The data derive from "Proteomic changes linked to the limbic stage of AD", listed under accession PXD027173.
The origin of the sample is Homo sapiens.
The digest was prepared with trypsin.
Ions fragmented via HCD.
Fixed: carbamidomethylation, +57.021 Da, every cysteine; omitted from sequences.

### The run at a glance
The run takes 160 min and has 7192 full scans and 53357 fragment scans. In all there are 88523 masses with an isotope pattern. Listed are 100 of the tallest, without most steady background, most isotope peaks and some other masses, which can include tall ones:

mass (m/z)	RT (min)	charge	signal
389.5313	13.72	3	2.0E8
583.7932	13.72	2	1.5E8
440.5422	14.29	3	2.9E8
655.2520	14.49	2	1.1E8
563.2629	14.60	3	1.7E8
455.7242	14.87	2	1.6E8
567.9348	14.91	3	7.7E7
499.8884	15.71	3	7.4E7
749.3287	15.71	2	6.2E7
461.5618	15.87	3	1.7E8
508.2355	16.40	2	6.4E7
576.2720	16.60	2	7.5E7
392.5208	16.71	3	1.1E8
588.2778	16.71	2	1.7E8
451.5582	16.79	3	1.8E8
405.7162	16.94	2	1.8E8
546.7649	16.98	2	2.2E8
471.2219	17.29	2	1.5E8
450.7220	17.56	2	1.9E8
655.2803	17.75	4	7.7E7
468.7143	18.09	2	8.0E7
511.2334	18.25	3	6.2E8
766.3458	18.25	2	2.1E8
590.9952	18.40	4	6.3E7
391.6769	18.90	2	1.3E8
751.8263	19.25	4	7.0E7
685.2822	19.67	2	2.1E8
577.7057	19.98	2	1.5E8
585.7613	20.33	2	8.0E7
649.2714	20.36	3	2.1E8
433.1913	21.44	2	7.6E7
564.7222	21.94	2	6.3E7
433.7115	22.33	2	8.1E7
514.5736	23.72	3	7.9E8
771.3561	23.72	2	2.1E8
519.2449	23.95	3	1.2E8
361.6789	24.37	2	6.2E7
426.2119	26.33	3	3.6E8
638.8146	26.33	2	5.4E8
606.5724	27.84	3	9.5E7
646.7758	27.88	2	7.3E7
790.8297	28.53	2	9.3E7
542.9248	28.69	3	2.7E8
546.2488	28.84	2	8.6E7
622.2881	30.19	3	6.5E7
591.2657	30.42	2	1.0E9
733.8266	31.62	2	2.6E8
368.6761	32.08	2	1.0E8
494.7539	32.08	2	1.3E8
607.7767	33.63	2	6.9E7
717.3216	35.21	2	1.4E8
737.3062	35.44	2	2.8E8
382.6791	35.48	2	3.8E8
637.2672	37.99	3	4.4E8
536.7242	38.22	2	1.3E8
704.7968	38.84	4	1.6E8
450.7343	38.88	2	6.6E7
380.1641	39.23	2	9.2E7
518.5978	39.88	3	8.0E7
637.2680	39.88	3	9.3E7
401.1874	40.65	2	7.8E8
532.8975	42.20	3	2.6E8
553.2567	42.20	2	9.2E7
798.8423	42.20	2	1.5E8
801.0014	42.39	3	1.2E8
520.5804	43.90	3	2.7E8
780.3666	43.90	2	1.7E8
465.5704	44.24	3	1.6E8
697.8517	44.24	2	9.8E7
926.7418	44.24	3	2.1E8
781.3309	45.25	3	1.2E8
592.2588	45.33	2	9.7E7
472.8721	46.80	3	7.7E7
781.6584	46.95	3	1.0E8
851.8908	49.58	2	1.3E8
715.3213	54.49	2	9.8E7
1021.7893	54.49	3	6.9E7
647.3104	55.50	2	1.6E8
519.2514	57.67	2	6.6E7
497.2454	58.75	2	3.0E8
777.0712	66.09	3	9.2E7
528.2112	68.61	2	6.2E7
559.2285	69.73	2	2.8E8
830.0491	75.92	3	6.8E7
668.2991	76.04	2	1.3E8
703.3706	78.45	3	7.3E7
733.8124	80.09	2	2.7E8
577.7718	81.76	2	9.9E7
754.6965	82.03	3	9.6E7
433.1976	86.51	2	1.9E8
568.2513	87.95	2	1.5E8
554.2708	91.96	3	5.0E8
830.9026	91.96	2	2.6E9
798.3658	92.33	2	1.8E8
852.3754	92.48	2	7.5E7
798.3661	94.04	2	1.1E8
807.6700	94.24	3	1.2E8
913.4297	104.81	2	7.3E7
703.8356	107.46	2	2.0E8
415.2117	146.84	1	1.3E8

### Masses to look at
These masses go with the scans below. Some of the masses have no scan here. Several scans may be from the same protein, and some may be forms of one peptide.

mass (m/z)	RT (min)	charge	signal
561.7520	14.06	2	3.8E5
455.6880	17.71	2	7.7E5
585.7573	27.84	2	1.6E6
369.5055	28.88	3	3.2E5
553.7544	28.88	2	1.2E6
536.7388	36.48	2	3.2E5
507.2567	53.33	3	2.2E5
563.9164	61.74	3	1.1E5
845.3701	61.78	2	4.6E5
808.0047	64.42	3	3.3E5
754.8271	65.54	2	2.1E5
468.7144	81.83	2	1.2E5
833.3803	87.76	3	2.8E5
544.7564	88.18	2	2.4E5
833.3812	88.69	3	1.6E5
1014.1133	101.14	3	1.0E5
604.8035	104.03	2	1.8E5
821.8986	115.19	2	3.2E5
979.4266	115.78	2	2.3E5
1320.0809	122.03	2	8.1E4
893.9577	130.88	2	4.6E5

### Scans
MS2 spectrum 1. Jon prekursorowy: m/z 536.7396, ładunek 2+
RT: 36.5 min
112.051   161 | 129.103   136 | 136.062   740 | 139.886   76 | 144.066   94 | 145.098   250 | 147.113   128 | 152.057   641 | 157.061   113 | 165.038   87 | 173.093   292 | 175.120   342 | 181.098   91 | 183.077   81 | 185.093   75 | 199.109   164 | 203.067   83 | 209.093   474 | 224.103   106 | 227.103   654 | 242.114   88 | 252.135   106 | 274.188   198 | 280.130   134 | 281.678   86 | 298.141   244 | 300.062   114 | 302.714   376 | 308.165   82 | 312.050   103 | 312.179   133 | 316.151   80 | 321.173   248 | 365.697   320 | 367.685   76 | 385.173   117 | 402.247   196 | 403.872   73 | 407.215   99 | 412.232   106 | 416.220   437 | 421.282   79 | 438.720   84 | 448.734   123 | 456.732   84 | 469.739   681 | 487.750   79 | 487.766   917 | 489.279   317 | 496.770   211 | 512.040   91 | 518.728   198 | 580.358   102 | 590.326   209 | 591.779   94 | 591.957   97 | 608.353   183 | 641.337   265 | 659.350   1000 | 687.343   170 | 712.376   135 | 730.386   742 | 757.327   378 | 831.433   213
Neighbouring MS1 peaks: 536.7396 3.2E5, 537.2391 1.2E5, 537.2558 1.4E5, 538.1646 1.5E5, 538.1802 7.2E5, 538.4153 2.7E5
Interpreted peaks: y1 +R (175.120); y2 +V (274.188); y3 +Q (402.247); y4 +S (489.279); y5 +T (590.326); y6 +S(+79.97) (757.327); b1 +(+42.01)-T (144.066); b3 +TA (316.151); y6-H3PO4 (659.350); y7-H3PO4 (730.386); y7-H3PO4^2 (365.697); y8-H3PO4 (831.433); y8-H3PO4^2 (416.220); b2-H2O (227.103); b3-H2O (298.141); b4-H3PO4 (385.173); p-H3PO4^2 (487.750)
First choice: (+42.01)-TTAS(+79.97)TSQVR
Confidence: almost certain

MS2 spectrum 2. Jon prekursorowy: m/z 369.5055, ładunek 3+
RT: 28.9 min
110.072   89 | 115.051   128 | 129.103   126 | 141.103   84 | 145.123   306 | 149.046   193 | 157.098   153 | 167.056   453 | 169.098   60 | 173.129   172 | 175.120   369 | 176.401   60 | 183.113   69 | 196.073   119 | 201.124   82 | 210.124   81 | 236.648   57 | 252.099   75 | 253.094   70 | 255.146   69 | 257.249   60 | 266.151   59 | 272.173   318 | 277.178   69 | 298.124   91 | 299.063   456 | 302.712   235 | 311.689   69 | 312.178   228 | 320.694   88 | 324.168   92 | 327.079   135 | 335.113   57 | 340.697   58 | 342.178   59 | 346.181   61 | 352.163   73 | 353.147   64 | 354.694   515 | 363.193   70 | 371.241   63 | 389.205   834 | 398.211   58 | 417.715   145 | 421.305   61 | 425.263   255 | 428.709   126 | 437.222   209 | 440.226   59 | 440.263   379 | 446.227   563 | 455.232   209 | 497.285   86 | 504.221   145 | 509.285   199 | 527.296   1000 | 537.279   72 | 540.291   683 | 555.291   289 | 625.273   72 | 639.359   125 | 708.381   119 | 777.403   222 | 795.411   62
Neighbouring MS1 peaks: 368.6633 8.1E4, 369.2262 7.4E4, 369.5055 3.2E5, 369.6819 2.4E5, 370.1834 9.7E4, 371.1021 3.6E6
Interpreted peaks: y1 +R (175.120); y2 +H (312.178); y3 +L (425.263); y4 +D (540.291); y5 +V (639.359); y9^2 (504.221); b2 +VG (157.098); y6-H3PO4 (708.381); y6-H3PO4^2 (354.694); y7-H3PO4 (795.411); y7-H3PO4^2 (398.211); y9-H3PO4^2 (455.232); a2 (129.103); immonium H (110.072)
First choice: VGGSS(+79.97)VDLHR
Confidence: highly likely

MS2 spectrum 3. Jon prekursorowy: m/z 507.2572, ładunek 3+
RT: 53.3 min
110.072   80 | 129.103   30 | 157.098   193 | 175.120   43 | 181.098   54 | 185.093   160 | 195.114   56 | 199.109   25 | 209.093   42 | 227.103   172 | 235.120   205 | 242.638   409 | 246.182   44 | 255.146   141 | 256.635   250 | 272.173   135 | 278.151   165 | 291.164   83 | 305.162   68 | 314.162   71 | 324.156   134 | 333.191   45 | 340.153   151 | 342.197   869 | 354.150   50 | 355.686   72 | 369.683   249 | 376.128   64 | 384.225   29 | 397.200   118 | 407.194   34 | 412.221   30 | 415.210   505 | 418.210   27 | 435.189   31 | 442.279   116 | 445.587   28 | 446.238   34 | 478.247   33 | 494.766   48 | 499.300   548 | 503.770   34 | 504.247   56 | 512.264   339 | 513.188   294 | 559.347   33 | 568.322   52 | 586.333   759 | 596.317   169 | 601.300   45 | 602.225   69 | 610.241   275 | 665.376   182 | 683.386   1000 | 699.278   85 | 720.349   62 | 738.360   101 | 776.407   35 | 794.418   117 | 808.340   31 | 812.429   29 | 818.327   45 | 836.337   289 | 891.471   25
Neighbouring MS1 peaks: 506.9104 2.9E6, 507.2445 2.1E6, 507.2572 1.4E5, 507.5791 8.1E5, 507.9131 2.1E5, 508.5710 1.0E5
Interpreted peaks: y2 +VK (246.182); y5 +LAE (559.347); y12^3 (478.247); b2 +SP (185.093); y1-H2O (129.103); a2 (157.098)
First choice: SPQDRS(+79.97)PILAEVK
Confidence: highly likely

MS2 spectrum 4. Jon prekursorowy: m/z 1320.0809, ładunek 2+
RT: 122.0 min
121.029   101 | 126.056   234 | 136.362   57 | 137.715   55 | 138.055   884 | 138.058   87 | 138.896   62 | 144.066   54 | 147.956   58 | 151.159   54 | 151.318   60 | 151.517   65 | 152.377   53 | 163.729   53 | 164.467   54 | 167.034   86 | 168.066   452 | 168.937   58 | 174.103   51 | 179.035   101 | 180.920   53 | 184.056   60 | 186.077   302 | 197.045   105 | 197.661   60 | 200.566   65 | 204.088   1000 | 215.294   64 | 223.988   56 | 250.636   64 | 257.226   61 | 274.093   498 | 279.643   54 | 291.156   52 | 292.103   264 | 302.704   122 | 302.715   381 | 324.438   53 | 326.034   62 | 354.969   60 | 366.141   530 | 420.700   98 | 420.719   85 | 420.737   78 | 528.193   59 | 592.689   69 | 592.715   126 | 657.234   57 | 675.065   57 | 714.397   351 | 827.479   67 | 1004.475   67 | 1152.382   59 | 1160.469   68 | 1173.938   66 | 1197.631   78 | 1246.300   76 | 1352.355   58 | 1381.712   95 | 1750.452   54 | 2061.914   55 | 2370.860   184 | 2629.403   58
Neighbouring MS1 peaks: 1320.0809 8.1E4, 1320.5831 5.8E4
Interpreted peaks: y6 (714.397); y7 +L (827.479); y11 (1197.631); y13 +PS (1381.712); b13-H3PO4 (1160.469)
First choice: AVS(+79.97)EDVSN(+0.98)GSSGSPSPGDTLPWNLGK
Confidence: about even

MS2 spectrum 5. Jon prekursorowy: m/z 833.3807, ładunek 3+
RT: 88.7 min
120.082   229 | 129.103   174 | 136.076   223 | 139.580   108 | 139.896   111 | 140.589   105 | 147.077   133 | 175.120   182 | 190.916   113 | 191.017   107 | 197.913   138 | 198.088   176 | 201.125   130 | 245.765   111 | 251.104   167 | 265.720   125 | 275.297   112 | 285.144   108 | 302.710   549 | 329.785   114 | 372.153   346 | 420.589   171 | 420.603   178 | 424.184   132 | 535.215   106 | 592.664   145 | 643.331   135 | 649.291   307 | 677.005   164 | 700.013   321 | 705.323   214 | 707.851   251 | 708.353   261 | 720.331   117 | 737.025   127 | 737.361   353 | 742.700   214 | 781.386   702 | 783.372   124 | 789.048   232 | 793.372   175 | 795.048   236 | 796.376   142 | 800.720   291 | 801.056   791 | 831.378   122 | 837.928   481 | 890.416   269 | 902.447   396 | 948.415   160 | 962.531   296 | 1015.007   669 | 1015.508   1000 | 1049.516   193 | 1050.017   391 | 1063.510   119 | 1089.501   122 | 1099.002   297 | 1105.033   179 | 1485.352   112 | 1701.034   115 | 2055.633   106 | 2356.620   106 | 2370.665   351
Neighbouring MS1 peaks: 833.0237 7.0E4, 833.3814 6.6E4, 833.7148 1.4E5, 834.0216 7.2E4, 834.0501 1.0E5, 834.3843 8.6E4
Interpreted peaks: y1 +R (175.120); y11^2 (643.331); y12^2 +E (707.851); y13^2 +F (781.386); y14^2 +L (837.928); y15^2 +E (902.447); y17^2 +PQ (1015.007); y18-H3PO4^2 (1049.516); y18-H2O^2 (1089.501); b4-H3PO4 (372.153); a2 (147.077); p-H3PO4^3 (800.720); immonium F (120.082); y12^2 isotope (708.353); p-H3PO4^3 isotope (801.056); y17^2 isotope (1015.508); y18-H3PO4^2 isotope (1050.017)
First choice: SSQS(+79.97)PQELFEISRPQSPESER
Confidence: highly likely

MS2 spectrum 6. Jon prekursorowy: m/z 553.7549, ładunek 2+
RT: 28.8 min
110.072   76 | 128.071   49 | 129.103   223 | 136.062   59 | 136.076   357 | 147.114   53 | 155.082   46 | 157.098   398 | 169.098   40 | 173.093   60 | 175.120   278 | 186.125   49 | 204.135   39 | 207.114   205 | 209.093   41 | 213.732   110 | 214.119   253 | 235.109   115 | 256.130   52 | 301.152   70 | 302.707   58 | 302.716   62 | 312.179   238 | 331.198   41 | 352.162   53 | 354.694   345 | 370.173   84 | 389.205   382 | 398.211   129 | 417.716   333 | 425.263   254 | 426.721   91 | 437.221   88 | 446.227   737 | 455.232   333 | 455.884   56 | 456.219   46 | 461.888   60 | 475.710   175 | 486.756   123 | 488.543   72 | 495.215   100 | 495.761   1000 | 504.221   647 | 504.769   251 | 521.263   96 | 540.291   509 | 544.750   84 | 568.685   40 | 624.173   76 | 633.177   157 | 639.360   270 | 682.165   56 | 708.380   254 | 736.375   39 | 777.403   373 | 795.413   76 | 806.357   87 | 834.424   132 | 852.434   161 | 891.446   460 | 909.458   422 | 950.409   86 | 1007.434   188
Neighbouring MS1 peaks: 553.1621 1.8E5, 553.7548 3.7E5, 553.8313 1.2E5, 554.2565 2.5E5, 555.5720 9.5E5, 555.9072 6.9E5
Same neutral mass as scan 2, at another charge and at about the same time. Recurring here: scan 2's b2, y1, y2, y3, y4, y5 and y9^2.
Interpreted peaks: y1 +R (175.120); y2 +H (312.179); y3 +L (425.263); y4 +D (540.291); y5 +V (639.360); y6 +S(+79.97) (806.357); y8 +GS (950.409); y8^2 (475.710); y9 +G (1007.434); y9^2 (504.221); b2 +VG (157.098); b3 +G (214.119); b4 +S (301.152); y6-H3PO4 (708.380); y6-H3PO4^2 (354.694); y7-H3PO4 (795.413); y7-H3PO4^2 (398.211); y8-H3PO4 (852.434); y8-H3PO4^2 (426.721); y9-H3PO4 (909.458); y9-H3PO4^2 (455.232); y9-H2O^2 (495.215); b5-H3PO4 (370.173); a2 (129.103); a3 (186.125); p-H3PO4^2 (504.769); p-H2O^2 (544.750); immonium H (110.072)
First choice: VGGSS(+79.97)VDLHR
Confidence: almost certain

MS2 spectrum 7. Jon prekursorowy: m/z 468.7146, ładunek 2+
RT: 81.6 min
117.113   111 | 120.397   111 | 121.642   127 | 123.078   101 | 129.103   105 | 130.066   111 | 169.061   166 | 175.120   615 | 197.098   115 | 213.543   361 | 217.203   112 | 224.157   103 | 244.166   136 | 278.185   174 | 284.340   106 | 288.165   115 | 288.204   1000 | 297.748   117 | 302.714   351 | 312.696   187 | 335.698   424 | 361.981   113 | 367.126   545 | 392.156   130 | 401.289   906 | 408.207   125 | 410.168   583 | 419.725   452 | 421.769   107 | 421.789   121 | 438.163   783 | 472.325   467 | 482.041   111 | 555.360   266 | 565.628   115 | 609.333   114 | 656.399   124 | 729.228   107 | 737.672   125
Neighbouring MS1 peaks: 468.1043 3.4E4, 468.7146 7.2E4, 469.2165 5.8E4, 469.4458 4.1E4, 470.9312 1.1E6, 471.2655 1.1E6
Interpreted peaks: y1 +R (175.120); y2 +L (288.204); y3 +I (401.289); y4 +A (472.325); b2 +(-17.03)-QG (169.061); y5-H3PO4 (555.360); y5-H3PO4^2 (278.185); y6-H3PO4^2 (335.698); b4-H3PO4 (367.126); b5-H3PO4 (438.163); p-H3PO4^2 (419.725)
First choice: (-17.03)-QGDT(+79.97)AILR
Confidence: almost certain

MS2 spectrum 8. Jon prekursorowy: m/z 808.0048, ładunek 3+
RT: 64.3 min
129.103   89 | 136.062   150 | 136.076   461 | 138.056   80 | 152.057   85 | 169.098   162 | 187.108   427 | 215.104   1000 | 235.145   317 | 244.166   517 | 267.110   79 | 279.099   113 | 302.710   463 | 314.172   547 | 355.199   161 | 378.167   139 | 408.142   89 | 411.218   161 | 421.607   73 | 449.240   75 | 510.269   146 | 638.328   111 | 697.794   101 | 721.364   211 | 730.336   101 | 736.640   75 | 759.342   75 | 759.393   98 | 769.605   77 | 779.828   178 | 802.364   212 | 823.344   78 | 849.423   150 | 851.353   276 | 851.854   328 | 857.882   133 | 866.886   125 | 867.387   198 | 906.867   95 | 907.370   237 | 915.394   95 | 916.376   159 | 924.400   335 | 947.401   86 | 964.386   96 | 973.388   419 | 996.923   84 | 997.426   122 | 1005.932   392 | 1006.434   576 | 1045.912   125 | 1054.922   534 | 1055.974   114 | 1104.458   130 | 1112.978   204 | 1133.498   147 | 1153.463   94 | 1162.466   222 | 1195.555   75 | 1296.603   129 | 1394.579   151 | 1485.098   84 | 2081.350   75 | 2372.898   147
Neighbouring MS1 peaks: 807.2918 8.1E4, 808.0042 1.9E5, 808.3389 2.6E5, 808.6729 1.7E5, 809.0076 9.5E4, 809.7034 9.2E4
Interpreted peaks: y2 +PK (244.166); y3^2 +E (187.108); y4 +H (510.269); y5 +Q (638.328); y7 +QT(+79.97) (947.401); y9 +SV (1133.498); y11 +TC (1394.579); y11^2 (697.794); y14^2 +GSY (851.353); y16^2 +DE (973.388); y17^2 +Y (1054.922); y18^2 +V (1104.458); y18^3 (736.640); b2 +VD (215.104); b3 +V (314.172); y1-H2O (129.103); y3-H2O (355.199); y6-H3PO4 (721.364); y7-H3PO4 (849.423); y10-H3PO4 (1195.555); y11-H3PO4 (1296.603); y12-H3PO4^2 (730.336); y14-H3PO4^2 (802.364); y15-H3PO4^2 (866.886); y15-H2O^2 (906.867); y15-NH3^2 (907.370); y16-H3PO4^2 (924.400); y16-H2O^2 (964.386); y17-H3PO4^2 (1005.932); y17-H2O^2 (1045.912); y19-H3PO4^2 (1112.978); y19-NH3^2 (1153.463); int. HE (267.110); int. YD (279.099); int. DVY (378.167); int. YDE (408.142); immonium Y (136.076); y14^2 isotope (851.854); y15-H3PO4^2 isotope (867.387); y17-H3PO4^2 isotope (1006.434)
First choice: VDVYDEGSYTCSVQT(+79.97)QHEPK
Confidence: almost certain

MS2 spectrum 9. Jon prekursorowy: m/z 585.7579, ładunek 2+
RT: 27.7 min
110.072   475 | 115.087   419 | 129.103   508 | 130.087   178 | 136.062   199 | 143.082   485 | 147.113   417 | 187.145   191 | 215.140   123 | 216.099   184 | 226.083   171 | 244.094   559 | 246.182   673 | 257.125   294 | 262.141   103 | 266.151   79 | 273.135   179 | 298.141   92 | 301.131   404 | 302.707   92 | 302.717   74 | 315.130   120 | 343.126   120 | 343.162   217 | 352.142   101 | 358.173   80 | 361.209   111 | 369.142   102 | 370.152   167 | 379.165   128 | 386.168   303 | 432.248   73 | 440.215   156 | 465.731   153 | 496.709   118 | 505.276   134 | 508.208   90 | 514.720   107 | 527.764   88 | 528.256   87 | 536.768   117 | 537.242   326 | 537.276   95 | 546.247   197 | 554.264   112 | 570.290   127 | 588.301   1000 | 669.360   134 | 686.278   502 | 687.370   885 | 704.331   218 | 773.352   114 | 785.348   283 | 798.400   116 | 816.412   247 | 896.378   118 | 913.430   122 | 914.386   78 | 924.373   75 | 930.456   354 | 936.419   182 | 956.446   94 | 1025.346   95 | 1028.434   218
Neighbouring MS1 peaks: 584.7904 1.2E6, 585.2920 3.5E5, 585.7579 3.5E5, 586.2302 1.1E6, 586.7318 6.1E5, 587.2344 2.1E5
Interpreted peaks: y1 +K (147.113); y2 +V (246.182); y3 +D (361.209); y4 +A (432.248); y6 +SS(+79.97) (686.278); y7 +V (785.348); y8 +E (914.386); y9 +N (1028.434); y9^2 (514.720); b2 +AA (143.082); b3 +N (257.125); b4 +E (386.168); y1-H2O (129.103); y1-NH3 (130.087); y6-H3PO4 (588.301); y7-H3PO4 (687.370); y8-H3PO4 (816.412); y8-H2O (896.378); y9-H3PO4 (930.456); y9-H3PO4^2 (465.731); b4-NH3 (369.142); b6-H2O (554.264); a2 (115.087); a4 (358.173); p-H3PO4^2 (536.768); int. NE-CO (216.099); int. NE-H2O (226.083); int. NE (244.094); int. ANE (315.130); int. NEV (343.162)
First choice: AANEVSS(+79.97)ADVK
Confidence: about even
Alternative assignments: AANEVS(+79.97)SADVK (less likely)
The site of the modification is ambiguous.

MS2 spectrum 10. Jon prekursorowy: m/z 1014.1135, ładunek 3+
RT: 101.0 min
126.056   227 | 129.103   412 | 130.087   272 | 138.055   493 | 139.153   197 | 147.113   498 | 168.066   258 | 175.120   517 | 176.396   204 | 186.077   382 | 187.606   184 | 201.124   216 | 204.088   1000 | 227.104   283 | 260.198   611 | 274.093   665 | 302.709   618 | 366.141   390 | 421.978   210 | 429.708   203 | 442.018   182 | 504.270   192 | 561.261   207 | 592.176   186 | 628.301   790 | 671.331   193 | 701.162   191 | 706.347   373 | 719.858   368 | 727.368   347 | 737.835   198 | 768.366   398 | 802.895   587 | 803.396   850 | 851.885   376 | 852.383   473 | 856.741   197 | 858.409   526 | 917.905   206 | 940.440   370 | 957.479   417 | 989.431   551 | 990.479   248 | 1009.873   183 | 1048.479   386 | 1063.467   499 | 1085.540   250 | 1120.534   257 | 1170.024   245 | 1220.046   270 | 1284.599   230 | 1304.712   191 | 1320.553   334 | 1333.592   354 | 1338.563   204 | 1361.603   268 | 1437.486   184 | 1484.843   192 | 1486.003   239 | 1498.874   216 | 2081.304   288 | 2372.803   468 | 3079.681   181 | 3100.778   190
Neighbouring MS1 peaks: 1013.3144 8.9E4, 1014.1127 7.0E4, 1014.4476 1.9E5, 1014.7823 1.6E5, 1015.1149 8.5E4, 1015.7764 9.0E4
Interpreted peaks: y1 +R (175.120); y5 (628.301); y6 +V (727.368); y7 +M (858.409); y7^2 (429.708); y8 +V (957.479); y9 +Q (1085.540); y11^2 +QQ (671.331); y12^2 +P (719.858); y14^2 +PS(+79.97) (851.885); y17^2 +GSM (989.431); y21^2 (1220.046); y24^2 +GPE (1361.603); b11 (1063.467); b14 +GSM (1338.563); y14-H3PO4^2 (802.895); y20-H3PO4^2 (1120.534); b14-H2O (1320.553); y14-H3PO4^2 isotope (803.396); y14^2 isotope (852.383)
First choice: SGSSGPETFNVGSMPS(+79.97)PQQQVMVGQMHR
Confidence: highly likely

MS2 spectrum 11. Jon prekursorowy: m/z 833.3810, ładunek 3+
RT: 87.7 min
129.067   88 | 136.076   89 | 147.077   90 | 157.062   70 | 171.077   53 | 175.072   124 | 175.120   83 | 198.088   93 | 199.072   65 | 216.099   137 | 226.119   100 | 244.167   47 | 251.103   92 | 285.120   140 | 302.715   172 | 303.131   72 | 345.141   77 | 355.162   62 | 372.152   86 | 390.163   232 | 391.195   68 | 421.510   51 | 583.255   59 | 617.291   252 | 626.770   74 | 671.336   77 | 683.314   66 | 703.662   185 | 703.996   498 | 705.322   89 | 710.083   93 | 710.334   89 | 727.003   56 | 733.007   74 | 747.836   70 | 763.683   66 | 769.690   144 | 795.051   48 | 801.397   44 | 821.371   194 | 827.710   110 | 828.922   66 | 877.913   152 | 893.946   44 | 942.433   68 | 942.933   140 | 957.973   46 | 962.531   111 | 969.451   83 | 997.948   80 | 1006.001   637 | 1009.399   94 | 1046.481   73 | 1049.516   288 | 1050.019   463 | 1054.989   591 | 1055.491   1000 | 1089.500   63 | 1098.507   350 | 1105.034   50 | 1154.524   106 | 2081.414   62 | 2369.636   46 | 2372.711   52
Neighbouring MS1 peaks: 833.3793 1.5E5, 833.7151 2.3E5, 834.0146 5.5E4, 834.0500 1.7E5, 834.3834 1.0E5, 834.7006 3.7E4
Interpreted peaks: y1 +R (175.120); y3 +SE (391.195); y5 +PE (617.291); y8 +PQS(+79.97) (1009.399); y9^2 +R (583.255); y10^2 +S (626.770); y11^2 +I (683.314); y12^2 +E (747.836); y13^2 +F (821.371); y14^2 +L (877.913); y15^2 +E (942.433); y17^2 +PQ (1054.989); y18^2 +S (1098.507); b2 +SS (175.072); b3 +Q (303.131); b4 +S (390.163); y14-H3PO4^2 (828.922); y16-NH3^2 (997.948); y17-H3PO4^2 (1006.001); y17-NH3^2 (1046.481); y18-H3PO4^2 (1049.516); y18-H2O^2 (1089.500); b2-H2O (157.062); b3-H2O (285.120); b4-H2O (372.152); a2 (147.077); p-NH3^3 (827.710); int. SQ-H2O (198.088); int. SQ (216.099); int. PQ (226.119); int. PQE (355.162); y15^2 isotope (942.933); y18-H3PO4^2 isotope (1050.019); y17^2 isotope (1055.491)
First choice: SSQSPQELFEISRPQS(+79.97)PESER
Confidence: almost certain

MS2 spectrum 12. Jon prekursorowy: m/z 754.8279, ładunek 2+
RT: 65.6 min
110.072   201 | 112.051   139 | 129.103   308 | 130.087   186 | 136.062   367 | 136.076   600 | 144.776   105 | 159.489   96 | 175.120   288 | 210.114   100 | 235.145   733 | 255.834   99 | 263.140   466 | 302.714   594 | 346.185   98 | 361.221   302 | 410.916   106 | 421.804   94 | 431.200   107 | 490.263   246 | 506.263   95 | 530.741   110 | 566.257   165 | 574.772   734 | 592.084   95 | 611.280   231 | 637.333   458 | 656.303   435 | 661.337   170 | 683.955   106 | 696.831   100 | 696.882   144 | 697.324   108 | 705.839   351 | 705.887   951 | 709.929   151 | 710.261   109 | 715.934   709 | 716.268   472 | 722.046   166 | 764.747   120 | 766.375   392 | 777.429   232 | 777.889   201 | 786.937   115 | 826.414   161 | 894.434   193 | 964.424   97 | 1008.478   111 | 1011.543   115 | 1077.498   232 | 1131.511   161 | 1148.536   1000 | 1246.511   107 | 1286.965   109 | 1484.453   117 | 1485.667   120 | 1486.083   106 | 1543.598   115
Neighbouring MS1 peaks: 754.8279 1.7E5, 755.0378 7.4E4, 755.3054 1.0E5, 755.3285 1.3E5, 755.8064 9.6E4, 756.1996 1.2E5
Interpreted peaks: y1 +R (175.120); y3 +SV (361.221); y4 +E (490.263); y5 +F (637.333); y6 +E (766.375); y7 +Q (894.434); y8 +N (1008.478); y10 +AS(+79.97) (1246.511); b2 +VY (263.140); y9-H3PO4 (1077.498); y10-H3PO4 (1148.536); y10-H3PO4^2 (574.772); y11-H3PO4^2 (656.303); a2 (235.145); p-H3PO4^2 (705.839); immonium Y (136.076)
First choice: VYAS(+79.97)NQEFESVR
Confidence: almost certain

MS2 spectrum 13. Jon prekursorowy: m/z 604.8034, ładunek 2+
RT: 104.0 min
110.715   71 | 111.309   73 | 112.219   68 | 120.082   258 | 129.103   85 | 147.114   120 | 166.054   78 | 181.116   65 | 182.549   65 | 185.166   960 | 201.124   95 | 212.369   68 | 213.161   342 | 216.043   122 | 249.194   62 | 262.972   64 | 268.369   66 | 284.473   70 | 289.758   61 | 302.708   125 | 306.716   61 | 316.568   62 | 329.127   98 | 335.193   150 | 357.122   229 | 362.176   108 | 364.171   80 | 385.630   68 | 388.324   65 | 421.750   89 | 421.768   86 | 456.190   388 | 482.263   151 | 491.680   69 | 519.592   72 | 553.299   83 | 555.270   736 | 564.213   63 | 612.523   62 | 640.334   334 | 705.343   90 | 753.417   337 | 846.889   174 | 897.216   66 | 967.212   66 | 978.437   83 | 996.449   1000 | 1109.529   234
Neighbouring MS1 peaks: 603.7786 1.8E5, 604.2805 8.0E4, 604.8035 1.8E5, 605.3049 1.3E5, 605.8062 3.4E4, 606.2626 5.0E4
Interpreted peaks: y1 +K (147.114); y3 +TS (335.193); y4 +F (482.263); y5 +A (553.299); y6 +S (640.334); y7 +L (753.417); y8 +Y(+79.97) (996.449); y9 +L (1109.529); y9^2 (555.270); b2 +VL (213.161); b3 +Y(+79.97) (456.190); y1-H2O (129.103); y8-H2O (978.437); a2 (185.166); int. LS (201.124); int. LY(+79.97)-CO (329.127); int. LY(+79.97) (357.122); immonium F (120.082); immonium Y(ph) (216.043)
First choice: VLY(+79.97)LSAFTSK
Confidence: almost certain

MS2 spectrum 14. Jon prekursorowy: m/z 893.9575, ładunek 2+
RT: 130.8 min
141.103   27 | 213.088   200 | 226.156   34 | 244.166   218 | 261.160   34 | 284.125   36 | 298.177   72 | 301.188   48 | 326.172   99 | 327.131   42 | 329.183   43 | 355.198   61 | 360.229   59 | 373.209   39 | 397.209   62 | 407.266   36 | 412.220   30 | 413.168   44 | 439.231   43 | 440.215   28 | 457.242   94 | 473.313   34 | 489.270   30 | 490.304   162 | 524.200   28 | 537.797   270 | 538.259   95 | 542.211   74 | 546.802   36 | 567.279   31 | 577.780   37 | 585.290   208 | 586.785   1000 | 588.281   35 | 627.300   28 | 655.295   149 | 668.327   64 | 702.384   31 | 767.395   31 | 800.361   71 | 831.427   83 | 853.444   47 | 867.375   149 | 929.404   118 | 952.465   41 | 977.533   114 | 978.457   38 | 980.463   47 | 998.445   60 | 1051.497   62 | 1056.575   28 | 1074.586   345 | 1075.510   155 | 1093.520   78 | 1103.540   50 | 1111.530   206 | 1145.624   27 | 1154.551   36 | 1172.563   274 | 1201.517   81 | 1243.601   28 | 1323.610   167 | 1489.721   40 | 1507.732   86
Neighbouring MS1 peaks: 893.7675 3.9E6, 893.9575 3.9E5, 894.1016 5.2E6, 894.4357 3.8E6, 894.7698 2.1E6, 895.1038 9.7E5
Interpreted peaks: y3 +YSK (397.209); y10 (1201.517); b2 +LF (261.160); b3 +V (360.229); b4 +L (473.313); y10-H3PO4 (1103.540)
First choice: LFVLLPEQS(+79.97)PVSYSK
Confidence: more likely than not
Alternative assignments: LFVLLPEQSPVS(+79.97)YSK (less likely)
The site of the modification is ambiguous.

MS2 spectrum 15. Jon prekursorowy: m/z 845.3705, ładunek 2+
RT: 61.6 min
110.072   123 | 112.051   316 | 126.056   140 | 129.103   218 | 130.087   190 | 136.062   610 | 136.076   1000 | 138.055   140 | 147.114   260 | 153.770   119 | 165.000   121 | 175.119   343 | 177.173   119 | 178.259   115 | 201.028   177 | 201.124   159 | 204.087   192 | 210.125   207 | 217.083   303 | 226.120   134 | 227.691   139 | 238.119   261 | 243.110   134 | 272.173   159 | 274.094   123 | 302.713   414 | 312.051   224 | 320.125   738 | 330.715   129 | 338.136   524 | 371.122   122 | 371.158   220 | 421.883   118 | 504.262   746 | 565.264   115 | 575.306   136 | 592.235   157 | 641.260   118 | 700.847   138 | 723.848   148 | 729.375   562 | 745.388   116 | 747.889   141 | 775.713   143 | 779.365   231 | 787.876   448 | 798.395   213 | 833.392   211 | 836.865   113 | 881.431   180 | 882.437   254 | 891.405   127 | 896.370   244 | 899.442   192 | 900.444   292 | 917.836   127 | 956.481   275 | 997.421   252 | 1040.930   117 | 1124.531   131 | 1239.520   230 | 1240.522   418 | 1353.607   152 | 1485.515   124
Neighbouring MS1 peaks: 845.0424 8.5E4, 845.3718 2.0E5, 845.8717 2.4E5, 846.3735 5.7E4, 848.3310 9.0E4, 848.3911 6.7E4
Interpreted peaks: y1 +R (175.119); y4 +PTM (504.262); y6 +PQ (729.375); y7 +S(+79.97) (896.370); y8 +T (997.421); y10 +NQ (1239.520); b3 +SSY (338.136); b5 +LN (565.264); y7-H3PO4 (798.395); y8-H3PO4 (899.442); b3-H2O (320.125); p-NH3^2 (836.865); immonium Y (136.076)
First choice: SSYLNQTS(+79.97)PQPTMR
Confidence: almost certain

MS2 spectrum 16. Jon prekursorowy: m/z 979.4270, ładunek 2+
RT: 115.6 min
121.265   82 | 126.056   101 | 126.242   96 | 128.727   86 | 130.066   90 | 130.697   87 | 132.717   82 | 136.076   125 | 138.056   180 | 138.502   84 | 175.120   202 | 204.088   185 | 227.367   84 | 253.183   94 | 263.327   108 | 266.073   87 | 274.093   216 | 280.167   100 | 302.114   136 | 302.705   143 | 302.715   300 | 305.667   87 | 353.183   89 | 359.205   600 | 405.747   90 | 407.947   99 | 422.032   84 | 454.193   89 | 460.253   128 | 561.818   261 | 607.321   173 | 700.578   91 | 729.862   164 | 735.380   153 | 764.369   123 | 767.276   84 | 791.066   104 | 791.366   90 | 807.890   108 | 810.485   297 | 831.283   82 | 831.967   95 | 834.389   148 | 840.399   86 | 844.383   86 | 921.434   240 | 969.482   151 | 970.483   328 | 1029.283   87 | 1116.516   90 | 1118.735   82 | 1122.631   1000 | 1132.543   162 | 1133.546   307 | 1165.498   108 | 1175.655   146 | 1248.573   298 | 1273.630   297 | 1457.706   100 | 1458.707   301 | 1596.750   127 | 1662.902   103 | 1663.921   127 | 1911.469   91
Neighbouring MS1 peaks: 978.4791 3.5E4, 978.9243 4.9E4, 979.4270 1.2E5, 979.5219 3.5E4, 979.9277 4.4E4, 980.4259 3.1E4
Interpreted peaks: y1 +R (175.120); y3 +PS (359.205); y4 +T (460.253); y5 +F (607.321); y6 +Q (735.380); y8 +SF (969.482); y9 +Y (1132.543); y12 +PLD (1457.706); immonium Y (136.076); y8 isotope (970.483); y9 isotope (1133.546); y12 isotope (1458.707)
First choice: ASSSS(+79.97)PLDYSFQFTPSR with an M+1 precursor
Confidence: more likely than not
Alternative assignments: ASSS(+79.97)SPLDYSFQFTPSR with an M+1 precursor (less likely); ASS(+79.97)SSPLDYSFQFTPSR with an M+1 precursor (less likely); AS(+79.97)SSSPLDYSFQFTPSR with an M+1 precursor (less likely)
The site of the modification is ambiguous.

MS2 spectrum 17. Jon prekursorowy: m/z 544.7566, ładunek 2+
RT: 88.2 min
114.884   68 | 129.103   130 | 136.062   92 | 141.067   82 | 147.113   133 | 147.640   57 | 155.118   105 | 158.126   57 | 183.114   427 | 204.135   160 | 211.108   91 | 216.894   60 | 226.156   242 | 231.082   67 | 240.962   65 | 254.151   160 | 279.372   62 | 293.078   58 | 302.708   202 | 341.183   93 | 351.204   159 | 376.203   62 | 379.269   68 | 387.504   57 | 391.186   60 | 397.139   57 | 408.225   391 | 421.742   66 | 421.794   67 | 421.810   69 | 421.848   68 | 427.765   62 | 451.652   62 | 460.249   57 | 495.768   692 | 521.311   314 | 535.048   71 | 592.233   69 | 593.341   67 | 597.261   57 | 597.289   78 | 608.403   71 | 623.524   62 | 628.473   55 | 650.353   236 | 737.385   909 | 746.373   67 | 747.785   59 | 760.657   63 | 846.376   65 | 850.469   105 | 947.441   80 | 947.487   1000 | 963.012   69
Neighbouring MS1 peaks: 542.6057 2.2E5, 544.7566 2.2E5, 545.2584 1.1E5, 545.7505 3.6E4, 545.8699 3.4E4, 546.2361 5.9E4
Interpreted peaks: y1 +K (147.113); y2 +G (204.135); y3 +F (351.204); y4 +G (408.225); y5 +I (521.311); y6 +E (650.353); y7 +S (737.385); y8 +L (850.469); y1-H2O (129.103); y9-H3PO4^2 (460.249); b2-H3PO4 (141.067); b3-H3PO4 (254.151); b4-H3PO4 (341.183); p-H3PO4^2 (495.768)
First choice: AS(+79.97)LSEIGFGK
Confidence: almost certain

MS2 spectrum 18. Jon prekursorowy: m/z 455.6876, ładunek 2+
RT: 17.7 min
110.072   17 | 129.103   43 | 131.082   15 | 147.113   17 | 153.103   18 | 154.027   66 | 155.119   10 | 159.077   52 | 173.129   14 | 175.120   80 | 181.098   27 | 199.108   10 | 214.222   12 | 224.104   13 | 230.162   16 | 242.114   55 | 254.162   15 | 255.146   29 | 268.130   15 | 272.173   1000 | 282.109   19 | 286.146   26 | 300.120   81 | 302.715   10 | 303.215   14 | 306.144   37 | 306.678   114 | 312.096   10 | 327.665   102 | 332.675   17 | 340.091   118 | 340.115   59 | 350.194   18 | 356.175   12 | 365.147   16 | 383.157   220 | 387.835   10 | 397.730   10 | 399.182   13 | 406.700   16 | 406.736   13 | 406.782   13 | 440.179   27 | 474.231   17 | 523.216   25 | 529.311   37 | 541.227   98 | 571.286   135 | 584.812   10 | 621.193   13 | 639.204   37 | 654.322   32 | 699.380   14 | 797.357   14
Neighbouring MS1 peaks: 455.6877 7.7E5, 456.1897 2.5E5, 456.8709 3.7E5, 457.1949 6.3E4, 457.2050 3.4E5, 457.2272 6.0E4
Interpreted peaks: y1 +R (175.120); y2 +P (272.173); y4 +SD (474.231); y5 +P (571.286); y5^2 (286.146); b2 +TG (159.077); b3 +T(+79.97) (340.091); b6 +PSD (639.204); y2-H2O (254.162); y2-NH3 (255.146); y6-H3PO4 (654.322); y6-H3PO4^2 (327.665); y7-H3PO4^2 (356.175); b3-H3PO4 (242.114); b6-H3PO4 (541.227); b6-H2O (621.193); a2 (131.082); a3 (312.096); p-H3PO4^2 (406.700); int. PSD-H2O (282.109); int. PSD (300.120)
First choice: TGT(+79.97)PSDPR
Confidence: almost certain

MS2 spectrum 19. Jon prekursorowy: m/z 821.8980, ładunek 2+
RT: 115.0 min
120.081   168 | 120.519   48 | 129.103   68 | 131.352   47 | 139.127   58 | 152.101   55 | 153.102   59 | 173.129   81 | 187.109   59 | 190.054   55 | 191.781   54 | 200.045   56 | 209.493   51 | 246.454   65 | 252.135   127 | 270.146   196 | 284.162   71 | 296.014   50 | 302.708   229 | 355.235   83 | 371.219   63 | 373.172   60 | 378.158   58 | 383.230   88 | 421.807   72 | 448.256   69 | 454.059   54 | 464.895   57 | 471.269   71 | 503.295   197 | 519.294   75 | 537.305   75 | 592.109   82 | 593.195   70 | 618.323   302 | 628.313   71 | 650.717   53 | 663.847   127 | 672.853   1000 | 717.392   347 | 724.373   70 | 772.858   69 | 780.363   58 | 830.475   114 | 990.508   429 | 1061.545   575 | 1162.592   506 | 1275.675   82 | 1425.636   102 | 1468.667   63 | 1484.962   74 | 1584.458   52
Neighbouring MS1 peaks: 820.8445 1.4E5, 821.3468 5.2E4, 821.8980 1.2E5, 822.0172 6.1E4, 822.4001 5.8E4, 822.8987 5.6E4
Interpreted peaks: y4 (503.295); y5 +D (618.323); y6 +V (717.392); y7 +L (830.475); y8 +C (990.508); y9 +A (1061.545); y10 +T (1162.592); y11 +L (1275.675); b13 (1468.667); y12-NH3 (1425.636); y12-H3PO4^2 (672.853); b3-H3PO4 (270.146); b4-H3PO4 (383.230); a2 (173.129)
First choice: VTS(+79.97)LTACLVDQSLR
Confidence: more likely than not
Alternative assignments: VT(+79.97)SLTACLVDQSLR (less likely)
The site of the modification is ambiguous.

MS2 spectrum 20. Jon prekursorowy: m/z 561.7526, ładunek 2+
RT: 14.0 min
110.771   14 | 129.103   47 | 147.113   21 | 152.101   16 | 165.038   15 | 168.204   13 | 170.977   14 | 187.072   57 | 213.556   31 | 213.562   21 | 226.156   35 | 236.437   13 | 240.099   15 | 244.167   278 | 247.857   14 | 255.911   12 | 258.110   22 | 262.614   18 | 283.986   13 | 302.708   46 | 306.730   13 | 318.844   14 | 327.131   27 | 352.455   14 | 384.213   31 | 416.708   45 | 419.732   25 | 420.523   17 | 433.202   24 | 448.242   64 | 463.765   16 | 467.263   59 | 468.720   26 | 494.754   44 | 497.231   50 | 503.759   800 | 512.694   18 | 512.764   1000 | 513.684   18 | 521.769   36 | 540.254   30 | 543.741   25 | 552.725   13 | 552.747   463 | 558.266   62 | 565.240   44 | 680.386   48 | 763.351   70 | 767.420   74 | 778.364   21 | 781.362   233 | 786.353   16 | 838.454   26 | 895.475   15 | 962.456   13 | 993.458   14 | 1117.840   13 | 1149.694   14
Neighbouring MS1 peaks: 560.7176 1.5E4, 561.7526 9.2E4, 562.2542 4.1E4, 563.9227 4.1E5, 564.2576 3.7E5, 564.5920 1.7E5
Interpreted peaks: y1 +K (147.113); y2 +P (244.167); y5 +PGS(+79.97) (565.240); y7 +GR (778.364); y8^2 +S (433.202); y9^2 +A (468.720); y10 +G (993.458); y10^2 (497.231); b2 +EG (187.072); b3 +A (258.110); b6 +SGR (558.266); y1-H2O (129.103); y2-H2O (226.156); y5-H3PO4 (467.263); y7-H3PO4 (680.386); y8-H3PO4 (767.420); y8-H3PO4^2 (384.213); y9-H3PO4 (838.454); y9-H3PO4^2 (419.732); y10-H3PO4 (895.475); y10-H3PO4^2 (448.242); b3-H2O (240.099); b4-H2O (327.131); b6-H2O (540.254); b9-H3PO4 (781.362); p-H3PO4^2 (512.764); p-H2O^2 (552.747)
First choice: EGASGRPGS(+79.97)PK
Confidence: almost certain

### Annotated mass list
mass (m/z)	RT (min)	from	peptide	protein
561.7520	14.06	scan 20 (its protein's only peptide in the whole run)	EGASGRPGS(+79.97)PK	TNIP1 (rests on one peptide)
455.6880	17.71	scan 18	TGT(+79.97)PSDPR	CTNND1
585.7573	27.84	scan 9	AANEVSS(+79.97)ADVK (site uncertain)	LSAMP
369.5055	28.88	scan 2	VGGSS(+79.97)VDLHR	CTNND1
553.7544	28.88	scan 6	VGGSS(+79.97)VDLHR	CTNND1
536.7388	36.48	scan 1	(+42.01)-TTAS(+79.97)TSQVR	FTH1
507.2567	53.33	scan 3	SPQDRS(+79.97)PILAEVK	KCNH1
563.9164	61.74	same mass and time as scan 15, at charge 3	SSYLNQTS(+79.97)PQPTMR	PAK5
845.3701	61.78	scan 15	SSYLNQTS(+79.97)PQPTMR	PAK5
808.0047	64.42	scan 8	VDVYDEGSYTCSVQT(+79.97)QHEPK	LSAMP
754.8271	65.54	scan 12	VYAS(+79.97)NQEFESVR	USP47
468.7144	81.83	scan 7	(-17.03)-QGDT(+79.97)AILR	LSAMP
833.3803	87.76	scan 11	SSQSPQELFEISRPQS(+79.97)PESER	KCNH1
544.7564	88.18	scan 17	AS(+79.97)LSEIGFGK	CDK17
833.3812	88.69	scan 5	SSQS(+79.97)PQELFEISRPQSPESER	KCNH1
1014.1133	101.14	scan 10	SGSSGPETFNVGSMPS(+79.97)PQQQVMVGQMHR	TLN2
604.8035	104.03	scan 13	VLY(+79.97)LSAFTSK	THY1
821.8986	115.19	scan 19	VTS(+79.97)LTACLVDQSLR (site uncertain)	THY1
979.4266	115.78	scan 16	ASSSS(+79.97)PLDYSFQFTPSR with an M+1 precursor (site uncertain)	PAK5
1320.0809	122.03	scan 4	AVS(+79.97)EDVSN(+0.98)GSSGSPSPGDTLPWNLGK (uncertain)	PLEC (or a close relative), if the peptide is right
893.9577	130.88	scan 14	LFVLLPEQS(+79.97)PVSYSK (site uncertain)	USP47

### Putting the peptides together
- Scans 2, 6 and 18: 2 peptides of Catenin delta-1 (CTNND1, O60716). These scans cover residues 265-274 and 308-315 of its 968 residues.
- Scans 3, 5 and 11: 2 peptides of Voltage-gated delayed rectifier potassium channel KCNH1 (KCNH1, O95259). These scans cover residues 899-911 and 963-983 of its 989 residues.
- Scans 7, 8 and 9: 3 peptides of Limbic system-associated membrane protein (LSAMP, Q13449). These scans cover residues 45-52, 101-120 and 199-209 of its 338 residues.
- Scans 12 and 14: 2 peptides of Ubiquitin carboxyl-terminal hydrolase 47 (USP47, Q96K76). These scans cover residues 824-838 and 1085-1096 of its 1375 residues.
- Scans 13 and 19: 2 peptides of Thy-1 membrane glycoprotein (THY1, P04216). These scans cover residues 22-35 and 88-97 of its 161 residues.
- Scans 15 and 16: 2 peptides of Serine/threonine-protein kinase PAK 5 (PAK5, Q9P286). These scans cover residues 222-238 and 270-283 of its 719 residues.